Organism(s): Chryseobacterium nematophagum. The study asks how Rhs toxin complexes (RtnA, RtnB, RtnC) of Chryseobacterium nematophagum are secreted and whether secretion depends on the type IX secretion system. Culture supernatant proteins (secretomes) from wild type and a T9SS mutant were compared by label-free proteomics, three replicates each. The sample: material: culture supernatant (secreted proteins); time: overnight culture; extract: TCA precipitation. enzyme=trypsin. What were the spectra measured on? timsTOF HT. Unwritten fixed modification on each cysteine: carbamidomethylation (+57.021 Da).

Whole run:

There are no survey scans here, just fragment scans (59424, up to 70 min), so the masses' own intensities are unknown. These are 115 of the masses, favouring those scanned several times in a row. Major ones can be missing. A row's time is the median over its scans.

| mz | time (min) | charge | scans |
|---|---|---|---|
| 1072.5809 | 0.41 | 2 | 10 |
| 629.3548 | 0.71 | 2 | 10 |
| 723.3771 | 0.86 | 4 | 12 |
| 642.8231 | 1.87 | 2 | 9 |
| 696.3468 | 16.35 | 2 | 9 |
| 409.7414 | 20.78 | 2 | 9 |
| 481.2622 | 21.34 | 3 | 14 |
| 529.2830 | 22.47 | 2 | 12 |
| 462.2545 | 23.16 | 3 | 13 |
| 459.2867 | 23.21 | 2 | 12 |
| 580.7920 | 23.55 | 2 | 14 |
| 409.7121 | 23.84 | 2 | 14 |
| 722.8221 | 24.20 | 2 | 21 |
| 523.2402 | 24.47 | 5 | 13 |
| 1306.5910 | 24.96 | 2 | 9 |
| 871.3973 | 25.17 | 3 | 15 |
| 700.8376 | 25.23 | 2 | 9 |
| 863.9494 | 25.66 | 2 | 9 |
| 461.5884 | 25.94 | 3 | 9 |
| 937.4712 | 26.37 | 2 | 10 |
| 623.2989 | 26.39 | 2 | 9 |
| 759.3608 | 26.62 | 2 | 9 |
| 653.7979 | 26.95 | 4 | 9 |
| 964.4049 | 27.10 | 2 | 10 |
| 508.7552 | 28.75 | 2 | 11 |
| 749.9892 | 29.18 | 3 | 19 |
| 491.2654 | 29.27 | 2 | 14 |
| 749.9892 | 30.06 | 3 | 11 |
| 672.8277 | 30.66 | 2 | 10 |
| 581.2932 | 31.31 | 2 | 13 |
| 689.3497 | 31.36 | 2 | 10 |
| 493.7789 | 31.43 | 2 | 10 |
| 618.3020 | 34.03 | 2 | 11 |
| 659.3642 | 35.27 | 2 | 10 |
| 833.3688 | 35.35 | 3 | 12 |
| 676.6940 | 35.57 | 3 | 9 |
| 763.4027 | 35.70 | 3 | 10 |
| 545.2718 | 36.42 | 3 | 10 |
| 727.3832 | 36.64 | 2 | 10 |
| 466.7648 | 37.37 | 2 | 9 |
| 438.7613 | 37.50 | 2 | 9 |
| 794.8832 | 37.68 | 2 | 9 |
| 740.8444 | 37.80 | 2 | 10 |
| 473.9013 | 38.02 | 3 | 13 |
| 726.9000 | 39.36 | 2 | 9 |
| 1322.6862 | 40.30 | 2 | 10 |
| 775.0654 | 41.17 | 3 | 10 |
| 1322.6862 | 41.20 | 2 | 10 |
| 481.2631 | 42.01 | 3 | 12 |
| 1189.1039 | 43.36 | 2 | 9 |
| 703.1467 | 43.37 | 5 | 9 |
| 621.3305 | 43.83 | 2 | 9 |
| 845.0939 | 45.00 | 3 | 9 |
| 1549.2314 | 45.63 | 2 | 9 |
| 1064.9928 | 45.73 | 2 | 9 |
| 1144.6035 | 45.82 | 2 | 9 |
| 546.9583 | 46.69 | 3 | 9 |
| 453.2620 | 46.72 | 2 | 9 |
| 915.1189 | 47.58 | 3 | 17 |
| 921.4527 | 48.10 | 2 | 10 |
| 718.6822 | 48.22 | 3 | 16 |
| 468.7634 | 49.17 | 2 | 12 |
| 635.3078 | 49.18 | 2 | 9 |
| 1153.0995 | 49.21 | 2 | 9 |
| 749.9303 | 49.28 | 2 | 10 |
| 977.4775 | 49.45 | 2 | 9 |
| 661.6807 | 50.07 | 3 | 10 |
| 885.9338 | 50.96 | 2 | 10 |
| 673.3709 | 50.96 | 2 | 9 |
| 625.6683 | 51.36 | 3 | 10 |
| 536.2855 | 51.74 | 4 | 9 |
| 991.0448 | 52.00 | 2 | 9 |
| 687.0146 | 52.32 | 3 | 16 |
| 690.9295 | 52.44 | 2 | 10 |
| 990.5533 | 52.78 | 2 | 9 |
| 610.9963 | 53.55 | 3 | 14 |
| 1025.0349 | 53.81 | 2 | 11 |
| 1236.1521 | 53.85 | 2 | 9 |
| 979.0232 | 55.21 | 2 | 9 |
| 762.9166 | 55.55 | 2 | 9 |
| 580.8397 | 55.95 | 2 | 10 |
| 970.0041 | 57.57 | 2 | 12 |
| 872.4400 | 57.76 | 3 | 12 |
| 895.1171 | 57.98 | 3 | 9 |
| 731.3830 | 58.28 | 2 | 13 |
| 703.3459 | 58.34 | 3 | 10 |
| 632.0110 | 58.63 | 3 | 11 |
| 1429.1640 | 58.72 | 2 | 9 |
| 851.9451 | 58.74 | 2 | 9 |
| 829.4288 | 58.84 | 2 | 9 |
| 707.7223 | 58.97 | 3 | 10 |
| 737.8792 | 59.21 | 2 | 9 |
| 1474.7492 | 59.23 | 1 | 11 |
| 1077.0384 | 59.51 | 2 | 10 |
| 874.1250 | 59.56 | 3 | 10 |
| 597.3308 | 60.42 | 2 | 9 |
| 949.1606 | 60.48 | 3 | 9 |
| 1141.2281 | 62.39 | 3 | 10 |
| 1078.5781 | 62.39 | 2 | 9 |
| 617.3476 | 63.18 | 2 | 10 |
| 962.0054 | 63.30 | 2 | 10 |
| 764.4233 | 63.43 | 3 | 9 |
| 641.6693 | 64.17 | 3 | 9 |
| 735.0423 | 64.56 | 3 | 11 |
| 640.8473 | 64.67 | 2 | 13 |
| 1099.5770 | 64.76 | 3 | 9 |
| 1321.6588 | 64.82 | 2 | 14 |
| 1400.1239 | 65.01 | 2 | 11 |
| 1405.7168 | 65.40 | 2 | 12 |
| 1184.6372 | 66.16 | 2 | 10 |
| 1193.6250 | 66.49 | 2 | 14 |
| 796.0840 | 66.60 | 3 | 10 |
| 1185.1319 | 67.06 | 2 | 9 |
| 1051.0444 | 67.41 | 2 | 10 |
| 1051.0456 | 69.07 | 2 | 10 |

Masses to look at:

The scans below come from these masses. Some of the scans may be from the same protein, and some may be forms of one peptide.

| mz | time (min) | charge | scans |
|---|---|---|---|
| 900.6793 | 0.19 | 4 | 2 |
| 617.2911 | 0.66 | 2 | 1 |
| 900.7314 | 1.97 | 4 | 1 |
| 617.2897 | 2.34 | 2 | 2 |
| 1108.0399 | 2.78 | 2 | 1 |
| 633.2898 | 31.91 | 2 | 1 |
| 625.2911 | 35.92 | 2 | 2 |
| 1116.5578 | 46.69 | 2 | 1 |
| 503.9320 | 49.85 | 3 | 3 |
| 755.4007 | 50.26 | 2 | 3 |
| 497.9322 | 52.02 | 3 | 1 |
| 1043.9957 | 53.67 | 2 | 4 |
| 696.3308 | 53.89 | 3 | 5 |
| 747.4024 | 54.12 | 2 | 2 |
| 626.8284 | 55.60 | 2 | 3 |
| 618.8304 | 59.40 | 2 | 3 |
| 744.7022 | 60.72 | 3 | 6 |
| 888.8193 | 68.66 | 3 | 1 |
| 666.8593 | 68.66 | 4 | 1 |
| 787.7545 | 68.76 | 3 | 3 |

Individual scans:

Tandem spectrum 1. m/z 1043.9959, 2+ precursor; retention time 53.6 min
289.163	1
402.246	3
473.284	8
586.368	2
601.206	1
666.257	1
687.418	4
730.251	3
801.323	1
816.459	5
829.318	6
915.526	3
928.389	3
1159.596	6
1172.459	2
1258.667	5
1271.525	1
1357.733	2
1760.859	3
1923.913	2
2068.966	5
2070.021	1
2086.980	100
Call: YYGGCEVVDEVETLAINR
Match probability: 99%
What each peak is: 289.163 y2+, 402.246 y3+, 473.284 y4+, 586.368 y5+, 601.206 b5+, 687.418 y6+, 730.251 b6+, 801.323 a7+, 816.459 y7+, 829.318 b7+, 915.526 y8+, 928.389 b8+, 1159.596 y10+, 1172.459 b10+, 1258.667 y11+, 1271.525 b11+, 1357.733 y12+, 1760.859 y16+, 1923.913 y17+, 2086.980 parent+

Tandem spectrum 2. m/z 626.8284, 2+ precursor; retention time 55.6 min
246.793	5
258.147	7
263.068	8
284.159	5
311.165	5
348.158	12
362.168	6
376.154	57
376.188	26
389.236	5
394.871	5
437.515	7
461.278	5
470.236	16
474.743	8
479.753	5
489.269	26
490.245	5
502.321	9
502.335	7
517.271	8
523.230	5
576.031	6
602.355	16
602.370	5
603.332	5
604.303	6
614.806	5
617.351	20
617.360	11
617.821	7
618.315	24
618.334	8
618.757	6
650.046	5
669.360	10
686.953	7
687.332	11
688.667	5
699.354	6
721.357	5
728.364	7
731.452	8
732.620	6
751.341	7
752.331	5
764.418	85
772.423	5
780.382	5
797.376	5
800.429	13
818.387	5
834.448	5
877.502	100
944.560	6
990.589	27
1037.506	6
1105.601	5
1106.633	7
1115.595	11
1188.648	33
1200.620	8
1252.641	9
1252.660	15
Call: M[+15.9949]DIIFDLIEK
Match probability: 99%
What each peak is: 258.147 y2-H2O+, 263.068 b2+, 348.158 a3+, 376.154 b3+, 376.188 int. IFD, 389.236 y3+, 489.269 int. DIIF, 502.321 y4+, 617.351 y5+, 617.821 parent-H2O++, 618.315 parent-NH3++, 687.332 b6-CH4SO+, 751.341 b6+, 764.418 y6+, 877.502 y7+, 990.589 y8+, 1105.601 y9+, 1252.641 parent+

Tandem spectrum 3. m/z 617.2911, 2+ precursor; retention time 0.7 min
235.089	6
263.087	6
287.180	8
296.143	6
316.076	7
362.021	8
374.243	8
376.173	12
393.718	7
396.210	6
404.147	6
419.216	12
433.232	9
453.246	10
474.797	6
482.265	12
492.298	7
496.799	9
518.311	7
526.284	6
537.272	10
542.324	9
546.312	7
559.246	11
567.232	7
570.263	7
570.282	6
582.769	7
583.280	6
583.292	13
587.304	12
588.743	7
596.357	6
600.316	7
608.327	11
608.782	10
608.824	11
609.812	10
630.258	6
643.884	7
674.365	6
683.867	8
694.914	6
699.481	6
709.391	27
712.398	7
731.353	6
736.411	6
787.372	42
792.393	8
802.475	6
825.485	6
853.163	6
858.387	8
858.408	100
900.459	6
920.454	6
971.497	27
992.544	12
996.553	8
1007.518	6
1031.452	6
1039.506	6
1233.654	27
Call: MMIAGFSAYSR
Match probability: 90%
What each peak is: 235.089 a2+, 263.087 b2+, 376.173 b3+, 583.280 y5+, 608.782 parent-NH3++, 787.372 y7+, 858.408 y8+, 971.497 y9+

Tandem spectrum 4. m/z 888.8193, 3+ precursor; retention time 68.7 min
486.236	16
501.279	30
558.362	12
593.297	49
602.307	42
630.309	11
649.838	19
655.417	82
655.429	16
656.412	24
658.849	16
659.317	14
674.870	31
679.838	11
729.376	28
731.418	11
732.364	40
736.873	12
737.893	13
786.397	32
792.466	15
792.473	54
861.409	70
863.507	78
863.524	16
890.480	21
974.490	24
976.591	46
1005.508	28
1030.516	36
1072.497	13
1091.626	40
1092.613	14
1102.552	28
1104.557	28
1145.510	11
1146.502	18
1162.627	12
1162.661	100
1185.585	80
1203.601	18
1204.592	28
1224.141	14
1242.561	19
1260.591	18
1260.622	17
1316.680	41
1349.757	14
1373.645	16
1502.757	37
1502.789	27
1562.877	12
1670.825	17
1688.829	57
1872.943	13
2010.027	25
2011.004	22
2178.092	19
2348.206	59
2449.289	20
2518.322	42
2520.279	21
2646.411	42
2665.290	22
Call: FREIADEIGATLWADIAHPAGLVAK
Match probability: 99%
What each peak is: 486.236 int. LWAD, 558.362 y6+, 593.297 b11-H2O++, 602.307 b11++, 649.838 b12-H2O++, 655.417 y7+, 658.849 b12++, 674.870 y13++, 731.418 y14++, 732.364 b6+, 792.473 y8+, 861.409 b7+, 863.507 y9+, 974.490 b8+, 976.591 y10+, 1005.508 b18++, 1091.626 y11+, 1102.552 b10+, 1162.661 y12+, 1185.585 b11-H2O+, 1203.601 b11+, 1224.141 b23++, 1316.680 b12+, 1502.757 b13+, 1562.877 y15+, 1670.825 b15-H2O+, 1688.829 b15+, 1872.943 b17+, 2010.027 b18+, 2178.092 b20+, 2348.206 b22+, 2518.322 b24+

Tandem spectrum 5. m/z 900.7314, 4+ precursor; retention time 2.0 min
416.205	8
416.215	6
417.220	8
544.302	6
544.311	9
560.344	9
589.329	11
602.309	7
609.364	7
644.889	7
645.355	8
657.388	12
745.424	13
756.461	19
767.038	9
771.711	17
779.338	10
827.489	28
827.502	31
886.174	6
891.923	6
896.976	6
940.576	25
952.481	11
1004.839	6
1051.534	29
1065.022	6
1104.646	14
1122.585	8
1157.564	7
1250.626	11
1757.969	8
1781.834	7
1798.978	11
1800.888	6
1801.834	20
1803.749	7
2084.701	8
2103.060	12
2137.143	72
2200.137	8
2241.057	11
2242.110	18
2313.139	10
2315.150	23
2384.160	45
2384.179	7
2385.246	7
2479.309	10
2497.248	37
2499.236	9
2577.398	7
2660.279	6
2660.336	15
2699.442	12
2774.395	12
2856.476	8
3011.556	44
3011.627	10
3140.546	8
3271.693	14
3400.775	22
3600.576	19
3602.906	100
Call: AKELFGVDYVNVQPHSGSQANAAIYLAVLKPGDK
Match probability: 99%
What each peak is: 416.215 y4+, 544.311 y5+, 589.329 b5+, 657.388 y6+, 745.424 b7+, 756.461 y7+, 771.711 b22+++, 827.502 y8+, 940.576 y9+, 952.481 y27+++, 1122.585 b10+, 1798.978 y18-NH3+, 2137.143 y21+, 2242.110 b21+, 2313.139 b22+, 2384.160 b23+, 2497.248 b24+, 2577.398 y25+, 2660.336 b25+, 3011.556 y29+, 3271.693 y31+, 3400.775 y32+

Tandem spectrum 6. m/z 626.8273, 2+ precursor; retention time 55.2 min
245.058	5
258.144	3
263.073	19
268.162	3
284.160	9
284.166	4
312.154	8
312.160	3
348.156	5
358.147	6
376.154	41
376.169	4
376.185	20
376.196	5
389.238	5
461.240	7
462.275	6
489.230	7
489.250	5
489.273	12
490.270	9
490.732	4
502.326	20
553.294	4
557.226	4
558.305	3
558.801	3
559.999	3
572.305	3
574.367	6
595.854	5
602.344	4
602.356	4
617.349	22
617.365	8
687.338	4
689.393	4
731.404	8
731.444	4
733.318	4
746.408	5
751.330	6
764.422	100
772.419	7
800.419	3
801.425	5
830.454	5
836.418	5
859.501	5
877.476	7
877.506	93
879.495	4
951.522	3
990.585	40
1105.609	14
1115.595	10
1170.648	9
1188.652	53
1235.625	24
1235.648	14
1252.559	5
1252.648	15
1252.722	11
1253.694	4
Same precursor as scan 2 and at about the same time. The peaks in common include that scan's b6+, y3+, y4+, y5+, y6+, y7+, y8+ and y9+.
Call: M[+15.9949]DIIFDLIEK
Match probability: 99%
What each peak is: 245.058 b2-H2O+, 258.144 y2-H2O+, 263.073 b2+, 312.154 b3-CH4SO+, 348.156 a3+, 358.147 b3-H2O+, 376.154 b3+, 376.185 int. IFD, 389.238 y3+, 461.240 a4+, 489.230 b4+, 489.273 int. DIIF, 502.326 y4+, 572.305 b5-CH4SO+, 617.349 y5+, 687.338 b6-CH4SO+, 733.318 b6-H2O+, 746.408 y6-H2O+, 751.330 b6+, 764.422 y6+, 800.419 b7-CH4SO+, 859.501 y7-H2O+, 877.506 y7+, 990.585 y8+, 1105.609 y9+, 1252.648 parent+

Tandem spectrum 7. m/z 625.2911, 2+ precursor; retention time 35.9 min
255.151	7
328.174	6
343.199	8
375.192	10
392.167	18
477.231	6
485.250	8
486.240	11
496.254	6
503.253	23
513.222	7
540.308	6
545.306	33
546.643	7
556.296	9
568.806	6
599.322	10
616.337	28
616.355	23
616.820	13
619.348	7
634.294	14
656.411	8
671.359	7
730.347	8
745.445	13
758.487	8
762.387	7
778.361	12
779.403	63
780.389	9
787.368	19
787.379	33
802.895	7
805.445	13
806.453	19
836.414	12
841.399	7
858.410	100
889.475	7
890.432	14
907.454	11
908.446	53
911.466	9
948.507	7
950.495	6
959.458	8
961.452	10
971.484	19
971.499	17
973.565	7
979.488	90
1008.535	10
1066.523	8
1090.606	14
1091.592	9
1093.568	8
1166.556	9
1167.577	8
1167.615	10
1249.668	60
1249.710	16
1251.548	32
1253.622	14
Relative to scan 3, the neutral mass is about 16.00 Da heavier. The peaks in common include that scan's y7+, y8+ and y9+. Moved by the same mass: that scan's b3+ to 392.167.
Call: M[+15.9949]MIAGFSAYSR
Match probability: 60%
Alternative assignments: MM[+15.9949]IAGFSAYSR - 40%
The fragments leave the site open.
What each peak is (top candidate): 392.167 b3+, 496.254 y4+, 730.347 y6+, 787.368 y7+, 841.399 y8-NH3+, 858.410 y8+, 971.499 y9+

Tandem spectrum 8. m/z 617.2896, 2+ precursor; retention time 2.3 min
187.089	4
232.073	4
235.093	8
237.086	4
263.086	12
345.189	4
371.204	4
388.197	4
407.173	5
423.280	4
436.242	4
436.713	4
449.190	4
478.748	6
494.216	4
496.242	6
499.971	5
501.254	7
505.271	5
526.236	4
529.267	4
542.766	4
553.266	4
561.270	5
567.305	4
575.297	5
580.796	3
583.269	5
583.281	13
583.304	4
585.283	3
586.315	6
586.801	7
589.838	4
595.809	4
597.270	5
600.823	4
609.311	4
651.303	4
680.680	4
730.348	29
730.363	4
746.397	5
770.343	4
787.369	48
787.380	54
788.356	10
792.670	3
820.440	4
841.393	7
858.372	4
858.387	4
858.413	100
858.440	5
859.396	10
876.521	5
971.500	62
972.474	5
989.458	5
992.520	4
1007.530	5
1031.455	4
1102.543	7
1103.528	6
Same precursor as scan 3, but 2 min later. Shared peaks include scan 3's b2+, y5+, y7+, y8+ and y9+.
Call: MMIAGFSAYSR
Match probability: 99%
What each peak is: 235.093 a2+, 263.086 b2+, 496.242 y4+, 542.766 y10-H2O++, 583.281 y5+, 651.303 b6+, 730.348 y6+, 770.343 y7-NH3+, 787.369 y7+, 841.393 y8-NH3+, 858.413 y8+, 971.500 y9+, 1102.543 y10+

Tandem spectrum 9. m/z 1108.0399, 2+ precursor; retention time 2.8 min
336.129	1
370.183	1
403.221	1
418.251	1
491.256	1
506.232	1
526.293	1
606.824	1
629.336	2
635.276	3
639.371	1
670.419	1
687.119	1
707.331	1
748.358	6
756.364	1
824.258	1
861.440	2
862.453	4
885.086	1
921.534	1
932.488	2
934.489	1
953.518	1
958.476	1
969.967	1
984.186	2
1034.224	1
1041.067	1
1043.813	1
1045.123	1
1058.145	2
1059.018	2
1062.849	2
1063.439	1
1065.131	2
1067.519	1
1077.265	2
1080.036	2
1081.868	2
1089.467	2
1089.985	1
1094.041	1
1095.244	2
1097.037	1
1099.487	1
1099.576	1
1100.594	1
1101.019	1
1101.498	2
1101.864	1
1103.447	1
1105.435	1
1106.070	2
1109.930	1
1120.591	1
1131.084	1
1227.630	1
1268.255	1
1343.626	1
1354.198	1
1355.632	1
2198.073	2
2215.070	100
Call: [-17.0265]-QSHGLELIASENFVSENVMK
Match probability: 90%
What each peak is: 336.129 b3+, 491.256 y4+, 506.232 b5+, 635.276 b6+, 707.331 y6+, 748.358 b7+, 861.440 b8+, 932.488 b9+, 1067.519 y9+, 2215.070 parent+

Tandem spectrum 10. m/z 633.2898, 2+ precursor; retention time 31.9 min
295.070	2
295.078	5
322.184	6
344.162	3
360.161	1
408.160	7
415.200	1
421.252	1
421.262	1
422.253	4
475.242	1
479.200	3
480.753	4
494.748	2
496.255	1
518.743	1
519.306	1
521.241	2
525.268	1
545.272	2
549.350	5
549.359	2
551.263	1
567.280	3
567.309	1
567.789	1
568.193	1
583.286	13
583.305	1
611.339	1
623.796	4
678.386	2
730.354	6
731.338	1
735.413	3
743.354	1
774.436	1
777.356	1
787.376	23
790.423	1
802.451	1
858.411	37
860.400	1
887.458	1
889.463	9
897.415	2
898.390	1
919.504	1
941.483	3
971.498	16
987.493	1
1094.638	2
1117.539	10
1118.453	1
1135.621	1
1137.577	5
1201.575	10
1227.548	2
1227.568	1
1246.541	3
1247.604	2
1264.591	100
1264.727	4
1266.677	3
Compared with scan 3, this peptide measures about 32.00 Da heavier. The peaks in common include that scan's y5+, y7+, y8+ and y9+. Shifted by that mass: that scan's b2+ to 295.078, b3+ to 408.160.
Call: M[+15.9949]M[+15.9949]IAGFSAYSR
Match probability: 99%
What each peak is: 295.078 b2+, 408.160 b3+, 415.200 b4-CH4SO+, 479.200 b4+, 496.255 y4+, 551.263 y10-NH3++, 583.286 y5+, 730.354 y6+, 787.376 y7+, 858.411 y8+, 971.498 y9+

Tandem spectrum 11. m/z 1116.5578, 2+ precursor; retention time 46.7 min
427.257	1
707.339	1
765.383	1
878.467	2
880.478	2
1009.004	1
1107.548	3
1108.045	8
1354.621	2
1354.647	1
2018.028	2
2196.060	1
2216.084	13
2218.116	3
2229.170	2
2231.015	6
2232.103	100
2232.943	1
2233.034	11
Compared with scan 9, this peptide measures about 17.04 Da heavier. Recurring here: that scan's y6+. Shifted by that mass: that scan's b7+ to 765.383, b8+ to 878.467.
Call: QSHGLELIASENFVSENVMK
Match probability: 60%
Alternative assignments: another sequence or form - 40%
What each peak is: 707.339 y6+, 765.383 b7+, 878.467 b8+, 1009.004 y18++, 1107.548 parent-H2O++, 1108.045 parent-H2O++ isotope, 1354.621 y12+

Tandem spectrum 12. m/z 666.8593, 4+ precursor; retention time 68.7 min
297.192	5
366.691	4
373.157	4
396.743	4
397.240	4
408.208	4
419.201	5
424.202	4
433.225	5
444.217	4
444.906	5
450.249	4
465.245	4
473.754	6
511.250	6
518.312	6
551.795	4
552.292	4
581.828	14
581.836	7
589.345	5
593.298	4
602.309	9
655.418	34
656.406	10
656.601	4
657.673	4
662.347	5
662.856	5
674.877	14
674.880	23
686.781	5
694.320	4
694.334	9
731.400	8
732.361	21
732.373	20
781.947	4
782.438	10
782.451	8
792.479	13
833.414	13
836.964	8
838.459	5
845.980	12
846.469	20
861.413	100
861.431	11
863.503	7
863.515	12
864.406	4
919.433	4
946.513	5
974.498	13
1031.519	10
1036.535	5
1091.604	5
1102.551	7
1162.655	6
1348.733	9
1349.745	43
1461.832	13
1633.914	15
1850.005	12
Same neutral mass as scan 4, at another charge and at about the same time. The peaks in common include scan 4's b8+, b10+, b11++, y7+, y8+, y9+, y12+ and y13++.
Call: FREIADEIGATLWADIAHPAGLVAK
Match probability: 99%
What each peak is: 366.691 b6++, 396.743 y8++, 433.225 b3+, 450.249 y13+++, 581.836 y12++, 593.298 b11-H2O++, 602.309 b11++, 655.418 y7+, 674.877 y13++, 732.373 b6+, 781.947 y15++, 792.479 y8+, 836.964 y17-H2O++, 845.980 y17++, 861.413 b7+, 863.515 y9+, 974.498 b8+, 1031.519 b9+, 1102.551 b10+, 1162.655 y12+, 1348.733 y13+, 1461.832 y14+, 1633.914 y16+

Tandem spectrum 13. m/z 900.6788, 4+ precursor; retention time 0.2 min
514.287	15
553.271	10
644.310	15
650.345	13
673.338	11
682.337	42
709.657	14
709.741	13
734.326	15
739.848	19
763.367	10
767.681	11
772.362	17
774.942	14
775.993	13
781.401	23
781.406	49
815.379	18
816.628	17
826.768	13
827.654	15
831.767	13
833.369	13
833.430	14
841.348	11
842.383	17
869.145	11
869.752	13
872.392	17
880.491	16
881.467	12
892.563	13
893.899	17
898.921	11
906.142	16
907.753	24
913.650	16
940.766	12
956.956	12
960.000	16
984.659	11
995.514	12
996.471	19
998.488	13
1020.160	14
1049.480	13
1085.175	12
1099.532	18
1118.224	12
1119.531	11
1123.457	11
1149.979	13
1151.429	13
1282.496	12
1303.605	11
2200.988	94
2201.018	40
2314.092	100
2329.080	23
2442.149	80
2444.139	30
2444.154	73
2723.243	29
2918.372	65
Call: IMGMDLSMGGHLTHGSAVNFSGIQYDVVSYGVEK
Match probability: 60%
Alternative assignments: another sequence or form - 40%
What each peak is: 682.337 y6+, 734.326 b22+++, 763.367 y14-H2O++, 781.406 y7+, 869.752 y24+++, 880.491 y8+, 995.514 y9+, 1119.531 y21-H2O++, 2200.988 b22+, 2314.092 b23+, 2442.149 b24+, 2918.372 b28+

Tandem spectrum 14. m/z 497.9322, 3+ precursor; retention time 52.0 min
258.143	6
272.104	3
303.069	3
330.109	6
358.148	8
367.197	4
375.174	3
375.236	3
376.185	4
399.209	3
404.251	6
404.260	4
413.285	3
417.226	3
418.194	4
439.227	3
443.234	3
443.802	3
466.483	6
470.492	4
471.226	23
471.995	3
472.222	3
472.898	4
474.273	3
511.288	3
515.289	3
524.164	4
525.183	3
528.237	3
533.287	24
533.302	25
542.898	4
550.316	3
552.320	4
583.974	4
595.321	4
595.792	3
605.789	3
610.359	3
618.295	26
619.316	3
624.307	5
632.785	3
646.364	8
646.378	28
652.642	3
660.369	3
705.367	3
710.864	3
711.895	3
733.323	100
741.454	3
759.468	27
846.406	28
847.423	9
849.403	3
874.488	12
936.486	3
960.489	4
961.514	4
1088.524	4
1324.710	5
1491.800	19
Call: M[+15.9949]D[-18.0106]IIFDLIEKEK
Match probability: 85%
Alternative assignments: another sequence or form - 15%
What each peak is: 258.143 y2-H2O+, 358.148 b3+, 376.185 int. IFD, 404.251 y3+, 443.234 a4+, 471.226 b4+, 511.288 y8++, 515.289 y4-H2O+, 533.287 y4+, 618.295 b5+, 646.378 y5+, 733.323 b6+, 741.454 y6-H2O+, 759.468 y6+, 846.406 b7+, 874.488 y7+, 1088.524 b9+

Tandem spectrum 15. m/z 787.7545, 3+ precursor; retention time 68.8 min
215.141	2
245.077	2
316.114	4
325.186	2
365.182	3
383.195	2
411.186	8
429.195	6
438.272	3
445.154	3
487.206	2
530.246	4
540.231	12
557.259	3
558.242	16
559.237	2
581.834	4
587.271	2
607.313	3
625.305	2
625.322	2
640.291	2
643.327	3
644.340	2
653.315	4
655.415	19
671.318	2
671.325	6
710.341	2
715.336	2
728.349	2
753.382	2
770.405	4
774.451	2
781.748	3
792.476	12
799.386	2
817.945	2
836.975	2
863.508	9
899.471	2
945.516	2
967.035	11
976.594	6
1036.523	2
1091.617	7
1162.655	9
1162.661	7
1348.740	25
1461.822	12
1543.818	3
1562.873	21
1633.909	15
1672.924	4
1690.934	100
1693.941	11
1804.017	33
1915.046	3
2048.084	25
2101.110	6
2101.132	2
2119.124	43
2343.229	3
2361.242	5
Against scan 12, this peptide measures about 303.17 Da lighter. Recurring here: that scan's y7+, y8+, y9+, y12+, y12++, y13+, y14+ and y16+. Moved by the same mass: that scan's b7+ to 558.242 (b5+ here), b8+ to 671.325 (b6+ here), b9+ to 728.349 (b7+ here), b10+ to 799.386 (b8+ here).
Call: EIADEIGATLWADIAHPAGLVAK
Match probability: 99%
What each peak is: 215.141 a2+, 245.077 int. DE, 316.114 int. ADE, 411.186 b4-H2O+, 429.195 b4+, 438.272 int. PAGLV, 530.246 a5+, 540.231 b5-H2O+, 558.242 b5+, 581.834 y12++, 643.327 a6+, 653.315 b6-H2O+, 655.415 y7+, 671.325 b6+, 710.341 b7-H2O+, 728.349 b7+, 781.748 parent-H2O+++, 792.476 y8+, 799.386 b8+, 863.508 y9+, 967.035 y19++, 976.594 y10+, 1091.617 y11+, 1162.655 y12+, 1348.740 y13+, 1461.822 y14+, 1562.873 y15+, 1633.909 y16+, 1672.924 y17-H2O+, 1690.934 y17+, 1804.017 y18+, 1915.046 y19-H2O+, 2048.084 y20+, 2101.110 y21-H2O+, 2119.124 y21+, 2361.242 parent+

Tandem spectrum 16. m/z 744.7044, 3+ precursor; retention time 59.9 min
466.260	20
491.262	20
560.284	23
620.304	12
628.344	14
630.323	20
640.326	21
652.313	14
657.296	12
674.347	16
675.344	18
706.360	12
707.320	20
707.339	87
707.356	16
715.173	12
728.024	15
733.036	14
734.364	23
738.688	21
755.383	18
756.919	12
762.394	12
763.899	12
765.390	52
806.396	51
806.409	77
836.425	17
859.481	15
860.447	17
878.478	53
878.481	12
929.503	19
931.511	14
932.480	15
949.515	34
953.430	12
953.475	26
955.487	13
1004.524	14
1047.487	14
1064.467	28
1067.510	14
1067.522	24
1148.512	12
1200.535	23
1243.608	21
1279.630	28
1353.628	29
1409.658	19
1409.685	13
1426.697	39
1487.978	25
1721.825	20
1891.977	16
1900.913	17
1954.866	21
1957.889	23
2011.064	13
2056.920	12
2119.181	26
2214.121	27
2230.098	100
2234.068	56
Against scan 9, the neutral mass is about 17.03 Da heavier. Recurring here: that scan's y4+, y6+ and y9+. Moved by the same mass: that scan's b6+ to 652.313, b7+ to 765.390, b8+ to 878.478, b9+ to 949.515.
Call: QSHGLELIASENFVSENVMK
Match probability: 99%
What each peak is: 466.260 b9-H2O++, 491.262 y4+, 620.304 y5+, 640.326 b12++, 652.313 b6+, 707.339 y6+, 734.364 y13++, 738.688 parent-H2O+++, 765.390 b7+, 806.409 y7+, 860.447 b8-H2O+, 878.478 b8+, 931.511 b9-H2O+, 932.480 b9-NH3+, 949.515 b9+, 953.475 y8+, 1067.522 y9+, 1279.630 b12+, 1409.658 b13-NH3+, 1426.697 b13+

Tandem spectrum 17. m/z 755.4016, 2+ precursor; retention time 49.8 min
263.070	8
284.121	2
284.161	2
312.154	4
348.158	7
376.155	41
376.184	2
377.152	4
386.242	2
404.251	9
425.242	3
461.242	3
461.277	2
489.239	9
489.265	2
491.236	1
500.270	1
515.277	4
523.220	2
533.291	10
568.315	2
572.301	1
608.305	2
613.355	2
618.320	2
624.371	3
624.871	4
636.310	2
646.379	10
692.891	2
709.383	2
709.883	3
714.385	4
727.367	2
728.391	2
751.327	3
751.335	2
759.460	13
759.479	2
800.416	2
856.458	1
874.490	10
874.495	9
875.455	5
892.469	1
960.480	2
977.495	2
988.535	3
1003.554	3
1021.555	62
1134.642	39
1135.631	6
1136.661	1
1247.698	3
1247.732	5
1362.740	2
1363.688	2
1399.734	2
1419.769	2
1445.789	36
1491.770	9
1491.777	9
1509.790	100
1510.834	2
Compared with scan 14, this peptide measures about 18.01 Da heavier. The peaks in common include scan 14's y3+, y4+, y5+, y6+ and y7+. Moved by the same mass: that scan's b3+ to 376.155, b4+ to 489.239, b5+ to 636.310, b6+ to 751.335.
Call: M[+15.9949]DIIFDLIEKEK
Match probability: 99%
What each peak is: 263.070 b2+, 312.154 b3-CH4SO+, 348.158 a3+, 376.155 b3+, 386.242 y3-H2O+, 404.251 y3+, 425.242 b4-CH4SO+, 461.242 a4+, 489.239 b4+, 500.270 int. IEKE, 515.277 y4-H2O+, 533.291 y4+, 624.371 y10++, 624.871 y10++ isotope, 636.310 b5+, 646.379 y5+, 751.335 b6+, 759.460 y6+, 800.416 b7-CH4SO+, 874.490 y7+, 977.495 b8+, 1003.554 y8-H2O+, 1021.555 y8+, 1134.642 y9+, 1247.732 y10+, 1362.740 y11+, 1363.688 b11+, 1509.790 parent+

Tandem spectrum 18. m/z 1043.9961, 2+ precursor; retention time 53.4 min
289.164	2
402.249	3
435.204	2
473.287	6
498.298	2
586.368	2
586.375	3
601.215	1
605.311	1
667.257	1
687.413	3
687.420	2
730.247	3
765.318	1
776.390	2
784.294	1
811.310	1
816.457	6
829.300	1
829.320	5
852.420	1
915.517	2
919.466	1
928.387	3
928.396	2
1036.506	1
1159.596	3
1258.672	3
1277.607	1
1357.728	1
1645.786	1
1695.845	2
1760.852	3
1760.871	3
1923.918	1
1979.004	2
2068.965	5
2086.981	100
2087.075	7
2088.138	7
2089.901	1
Same precursor as scan 1 and at about the same time. Recurring here: that scan's y6+, y7+, y8+, y10+, y11+, y12+, y16+ and y17+.
Call: YYGGCEVVDEVETLAINR
Match probability: 99%
What each peak is: 289.164 y2+, 402.249 y3+, 473.287 y4+, 586.368 y5+, 601.215 b5+, 687.413 y6+, 730.247 b6+, 811.310 b7-H2O+, 816.457 y7+, 829.320 b7+, 852.420 y15++, 915.517 y8+, 928.387 b8+, 1159.596 y10+, 1258.672 y11+, 1357.728 y12+, 1760.852 y16+, 1923.918 y17+, 2086.981 parent+

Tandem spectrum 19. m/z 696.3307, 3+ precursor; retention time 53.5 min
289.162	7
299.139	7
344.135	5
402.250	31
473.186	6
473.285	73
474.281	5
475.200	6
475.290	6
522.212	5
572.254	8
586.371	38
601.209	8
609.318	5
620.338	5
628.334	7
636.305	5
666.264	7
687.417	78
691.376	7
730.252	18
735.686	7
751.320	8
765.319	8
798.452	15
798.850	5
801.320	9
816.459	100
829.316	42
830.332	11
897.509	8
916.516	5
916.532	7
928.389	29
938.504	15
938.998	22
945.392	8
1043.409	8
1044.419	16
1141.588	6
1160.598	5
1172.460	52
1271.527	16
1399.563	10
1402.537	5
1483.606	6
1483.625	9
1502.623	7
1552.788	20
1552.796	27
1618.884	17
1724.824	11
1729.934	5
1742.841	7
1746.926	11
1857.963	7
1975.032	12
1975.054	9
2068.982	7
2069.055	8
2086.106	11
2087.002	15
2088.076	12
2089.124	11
Same neutral mass as scan 1, in a different charge state and at about the same time. Shared peaks include that scan's b10+, b11+, y2+, y3+, y4+, y5+, y6+ and y7+.
Call: YYGGCEVVDEVETLAINR
Match probability: 99%
What each peak is: 289.162 y2+, 299.139 a2+, 402.250 y3+, 473.186 int. DEVE, 473.285 y4+, 586.371 y5+, 601.209 b5+, 687.417 y6+, 730.252 b6+, 798.452 y7-H2O+, 801.320 a7+, 816.459 y7+, 829.316 b7+, 897.509 y8-H2O+, 928.389 b8+, 1043.409 b9+, 1141.588 y10-H2O+, 1172.460 b10+, 1271.527 b11+, 1483.606 b13-H2O+, 1742.841 y16-H2O+

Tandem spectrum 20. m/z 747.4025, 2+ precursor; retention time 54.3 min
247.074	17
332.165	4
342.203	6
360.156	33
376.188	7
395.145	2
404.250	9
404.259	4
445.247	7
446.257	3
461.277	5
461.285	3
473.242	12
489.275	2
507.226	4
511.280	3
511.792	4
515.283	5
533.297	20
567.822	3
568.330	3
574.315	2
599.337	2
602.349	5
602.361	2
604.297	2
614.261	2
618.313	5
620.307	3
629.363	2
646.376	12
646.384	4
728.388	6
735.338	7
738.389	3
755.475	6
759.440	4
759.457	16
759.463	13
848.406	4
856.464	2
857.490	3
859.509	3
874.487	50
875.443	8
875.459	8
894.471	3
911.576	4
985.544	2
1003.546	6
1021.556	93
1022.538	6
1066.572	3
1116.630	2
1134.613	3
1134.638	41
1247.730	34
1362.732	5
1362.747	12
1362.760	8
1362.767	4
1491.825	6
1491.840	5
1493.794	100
Against scan 17, the neutral mass is about 16.00 Da lighter. The peaks in common include that scan's y4+, y5+, y6+, y7+, y8+, y9+, y10+ and y11+. Moved by the same mass: that scan's b2+ to 247.074, b3+ to 360.156, b4+ to 473.242, b5+ to 620.307, b6+ to 735.338.
Call: MDIIFDLIEKEK
Match probability: 99%
What each peak is: 247.074 b2+, 332.165 a3+, 342.203 int. DII, 360.156 b3+, 376.188 int. IFD, 404.250 y3+, 445.247 a4+, 473.242 b4+, 511.280 y8++, 515.283 y4-H2O+, 533.297 y4+, 567.822 y9++, 620.307 b5+, 646.376 y5+, 735.338 b6+, 738.389 parent-H2O++, 759.463 y6+, 874.487 y7+, 1003.546 y8-H2O+, 1021.556 y8+, 1116.630 y9-H2O+, 1134.638 y9+, 1247.730 y10+, 1362.747 y11+, 1493.794 parent+

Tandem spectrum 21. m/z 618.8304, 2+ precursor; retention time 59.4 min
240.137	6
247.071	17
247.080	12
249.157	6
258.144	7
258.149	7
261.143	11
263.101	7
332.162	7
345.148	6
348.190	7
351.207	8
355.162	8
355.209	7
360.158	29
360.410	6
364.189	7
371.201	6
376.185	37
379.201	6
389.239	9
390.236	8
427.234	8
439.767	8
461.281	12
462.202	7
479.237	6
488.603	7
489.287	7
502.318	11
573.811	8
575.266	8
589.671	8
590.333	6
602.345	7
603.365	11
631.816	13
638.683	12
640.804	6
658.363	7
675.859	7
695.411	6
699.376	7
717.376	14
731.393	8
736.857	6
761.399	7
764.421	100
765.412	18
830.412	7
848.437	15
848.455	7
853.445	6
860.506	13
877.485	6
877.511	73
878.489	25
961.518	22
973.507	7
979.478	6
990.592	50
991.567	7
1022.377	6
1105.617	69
Compared with scan 6, this peptide measures about 15.99 Da lighter. Recurring here: that scan's y3+, y4+, y6+, y7+, y8+ and y9+. Shifted by that mass: that scan's b3+ to 360.158.
Call: MDIIFDLIEK
Match probability: 99%
What each peak is: 247.071 b2+, 258.144 y2-H2O+, 263.101 int. FD, 332.162 a3+, 360.158 b3+, 376.185 int. IFD, 389.239 y3+, 502.318 y4+, 764.421 y6+, 830.412 b7-H2O+, 848.437 b7+, 877.511 y7+, 961.518 b8+, 990.592 y8+, 1105.617 y9+

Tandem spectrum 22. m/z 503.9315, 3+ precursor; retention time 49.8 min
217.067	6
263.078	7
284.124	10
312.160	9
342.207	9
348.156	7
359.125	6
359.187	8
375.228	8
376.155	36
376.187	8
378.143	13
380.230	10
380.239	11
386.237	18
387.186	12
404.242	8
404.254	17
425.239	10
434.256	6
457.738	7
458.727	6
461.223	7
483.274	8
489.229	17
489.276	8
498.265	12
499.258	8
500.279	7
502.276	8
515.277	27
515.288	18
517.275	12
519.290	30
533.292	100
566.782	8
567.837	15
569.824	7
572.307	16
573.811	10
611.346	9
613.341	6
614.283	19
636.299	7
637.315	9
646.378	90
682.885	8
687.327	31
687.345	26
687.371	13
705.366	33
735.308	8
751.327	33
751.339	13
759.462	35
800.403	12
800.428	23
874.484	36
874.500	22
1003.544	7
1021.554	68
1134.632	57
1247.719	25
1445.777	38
Same neutral mass as scan 17, at another charge and at about the same time. Shared peaks include scan 17's y3+, y4+, y5+, y6+, y7+, y8+, y9+ and y10+.
Call: M[+15.9949]DIIFDLIEKEK
Match probability: 99%
What each peak is: 348.156 a3+, 376.155 b3+, 376.187 int. IFD, 380.239 y6++, 386.237 y3-H2O+, 387.186 int. EKE, 404.254 y3+, 425.239 b4-CH4SO+, 489.229 b4+, 498.265 parent-NH3+++, 502.276 y8-H2O++, 515.277 y4-H2O+, 533.292 y4+, 572.307 b5-CH4SO+, 636.299 b5+, 646.378 y5+, 751.327 b6+, 759.462 y6+, 874.484 y7+, 1003.544 y8-H2O+, 1021.554 y8+, 1134.632 y9+, 1247.719 y10+

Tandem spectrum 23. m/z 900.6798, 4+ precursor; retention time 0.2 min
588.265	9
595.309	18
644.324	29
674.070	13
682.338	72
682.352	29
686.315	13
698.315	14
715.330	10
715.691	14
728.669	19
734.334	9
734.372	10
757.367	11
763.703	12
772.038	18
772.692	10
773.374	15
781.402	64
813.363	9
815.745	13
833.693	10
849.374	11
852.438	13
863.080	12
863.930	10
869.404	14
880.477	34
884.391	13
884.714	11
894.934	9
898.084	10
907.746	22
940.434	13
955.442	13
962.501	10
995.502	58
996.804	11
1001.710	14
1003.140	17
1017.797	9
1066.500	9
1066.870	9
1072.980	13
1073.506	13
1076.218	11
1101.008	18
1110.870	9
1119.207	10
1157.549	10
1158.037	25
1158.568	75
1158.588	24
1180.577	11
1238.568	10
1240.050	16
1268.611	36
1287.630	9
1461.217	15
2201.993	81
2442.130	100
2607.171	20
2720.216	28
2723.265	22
Call: IMGMDLSMGGHLTHGSAVNFSGIQYDVVSYGVEK
Match probability: 90%
What each peak is: 595.309 y5+, 682.338 y6+, 686.315 b20+++, 715.330 b21+++, 734.334 b22+++, 772.038 b23+++, 781.402 y7+, 813.363 b16++, 880.477 y8+, 940.434 b27+++, 955.442 b19++, 995.502 y9+, 1101.008 b22++, 1119.207 y32+++, 1157.549 b23++, 1158.568 y10+, 1268.611 y11-H2O+, 1461.217 y28-H2O++, 2442.130 b24+, 2720.216 b26+

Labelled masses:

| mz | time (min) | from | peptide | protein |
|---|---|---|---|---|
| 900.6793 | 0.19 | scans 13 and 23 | IMGMDLSMGGHLTHGSAVNFSGIQYDVVSYGVEK | glyA |
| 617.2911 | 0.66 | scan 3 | MMIAGFSAYSR | glyA |
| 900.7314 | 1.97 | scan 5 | AKELFGVDYVNVQPHSGSQANAAIYLAVLKPGDK | glyA |
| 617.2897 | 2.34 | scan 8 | MMIAGFSAYSR | glyA |
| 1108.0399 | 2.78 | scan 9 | [-17.0265]-QSHGLELIASENFVSENVMK | glyA |
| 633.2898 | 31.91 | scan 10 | M[+15.9949]M[+15.9949]IAGFSAYSR | glyA |
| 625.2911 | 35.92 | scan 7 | M[+15.9949]MIAGFSAYSR (site uncertain) | glyA |
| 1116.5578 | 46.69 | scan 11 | QSHGLELIASENFVSENVMK (uncertain) | glyA, if the peptide is right |
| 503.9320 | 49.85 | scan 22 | M[+15.9949]DIIFDLIEKEK | glyA |
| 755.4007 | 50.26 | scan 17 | M[+15.9949]DIIFDLIEKEK | glyA |
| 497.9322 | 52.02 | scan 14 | M[+15.9949]D[-18.0106]IIFDLIEKEK | glyA |
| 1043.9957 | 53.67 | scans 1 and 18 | YYGGCEVVDEVETLAINR | glyA |
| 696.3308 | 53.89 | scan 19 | YYGGCEVVDEVETLAINR | glyA |
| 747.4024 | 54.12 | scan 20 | MDIIFDLIEKEK | glyA |
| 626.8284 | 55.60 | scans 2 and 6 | M[+15.9949]DIIFDLIEK | glyA |
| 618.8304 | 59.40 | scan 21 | MDIIFDLIEK | glyA |
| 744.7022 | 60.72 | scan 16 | QSHGLELIASENFVSENVMK | glyA |
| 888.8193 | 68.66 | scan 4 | FREIADEIGATLWADIAHPAGLVAK | glyA |
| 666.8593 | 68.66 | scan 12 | FREIADEIGATLWADIAHPAGLVAK | glyA |
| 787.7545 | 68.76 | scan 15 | EIADEIGATLWADIAHPAGLVAK | glyA |

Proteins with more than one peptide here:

- Scans 1, 2, 3, 4, 5, 6, 7, 8, 9, 10, 12, 14, 15, 16, 17, 18, 19, 20, 21, 22 and 23: 9 peptides of Serine hydroxymethyltransferase (glyA, A0A3M7LB75). These scans cover residues 1-12, 15-34, 53-138, 159-169 and 176-200 of its 421 residues. Scans 11 and 13 may belong here too.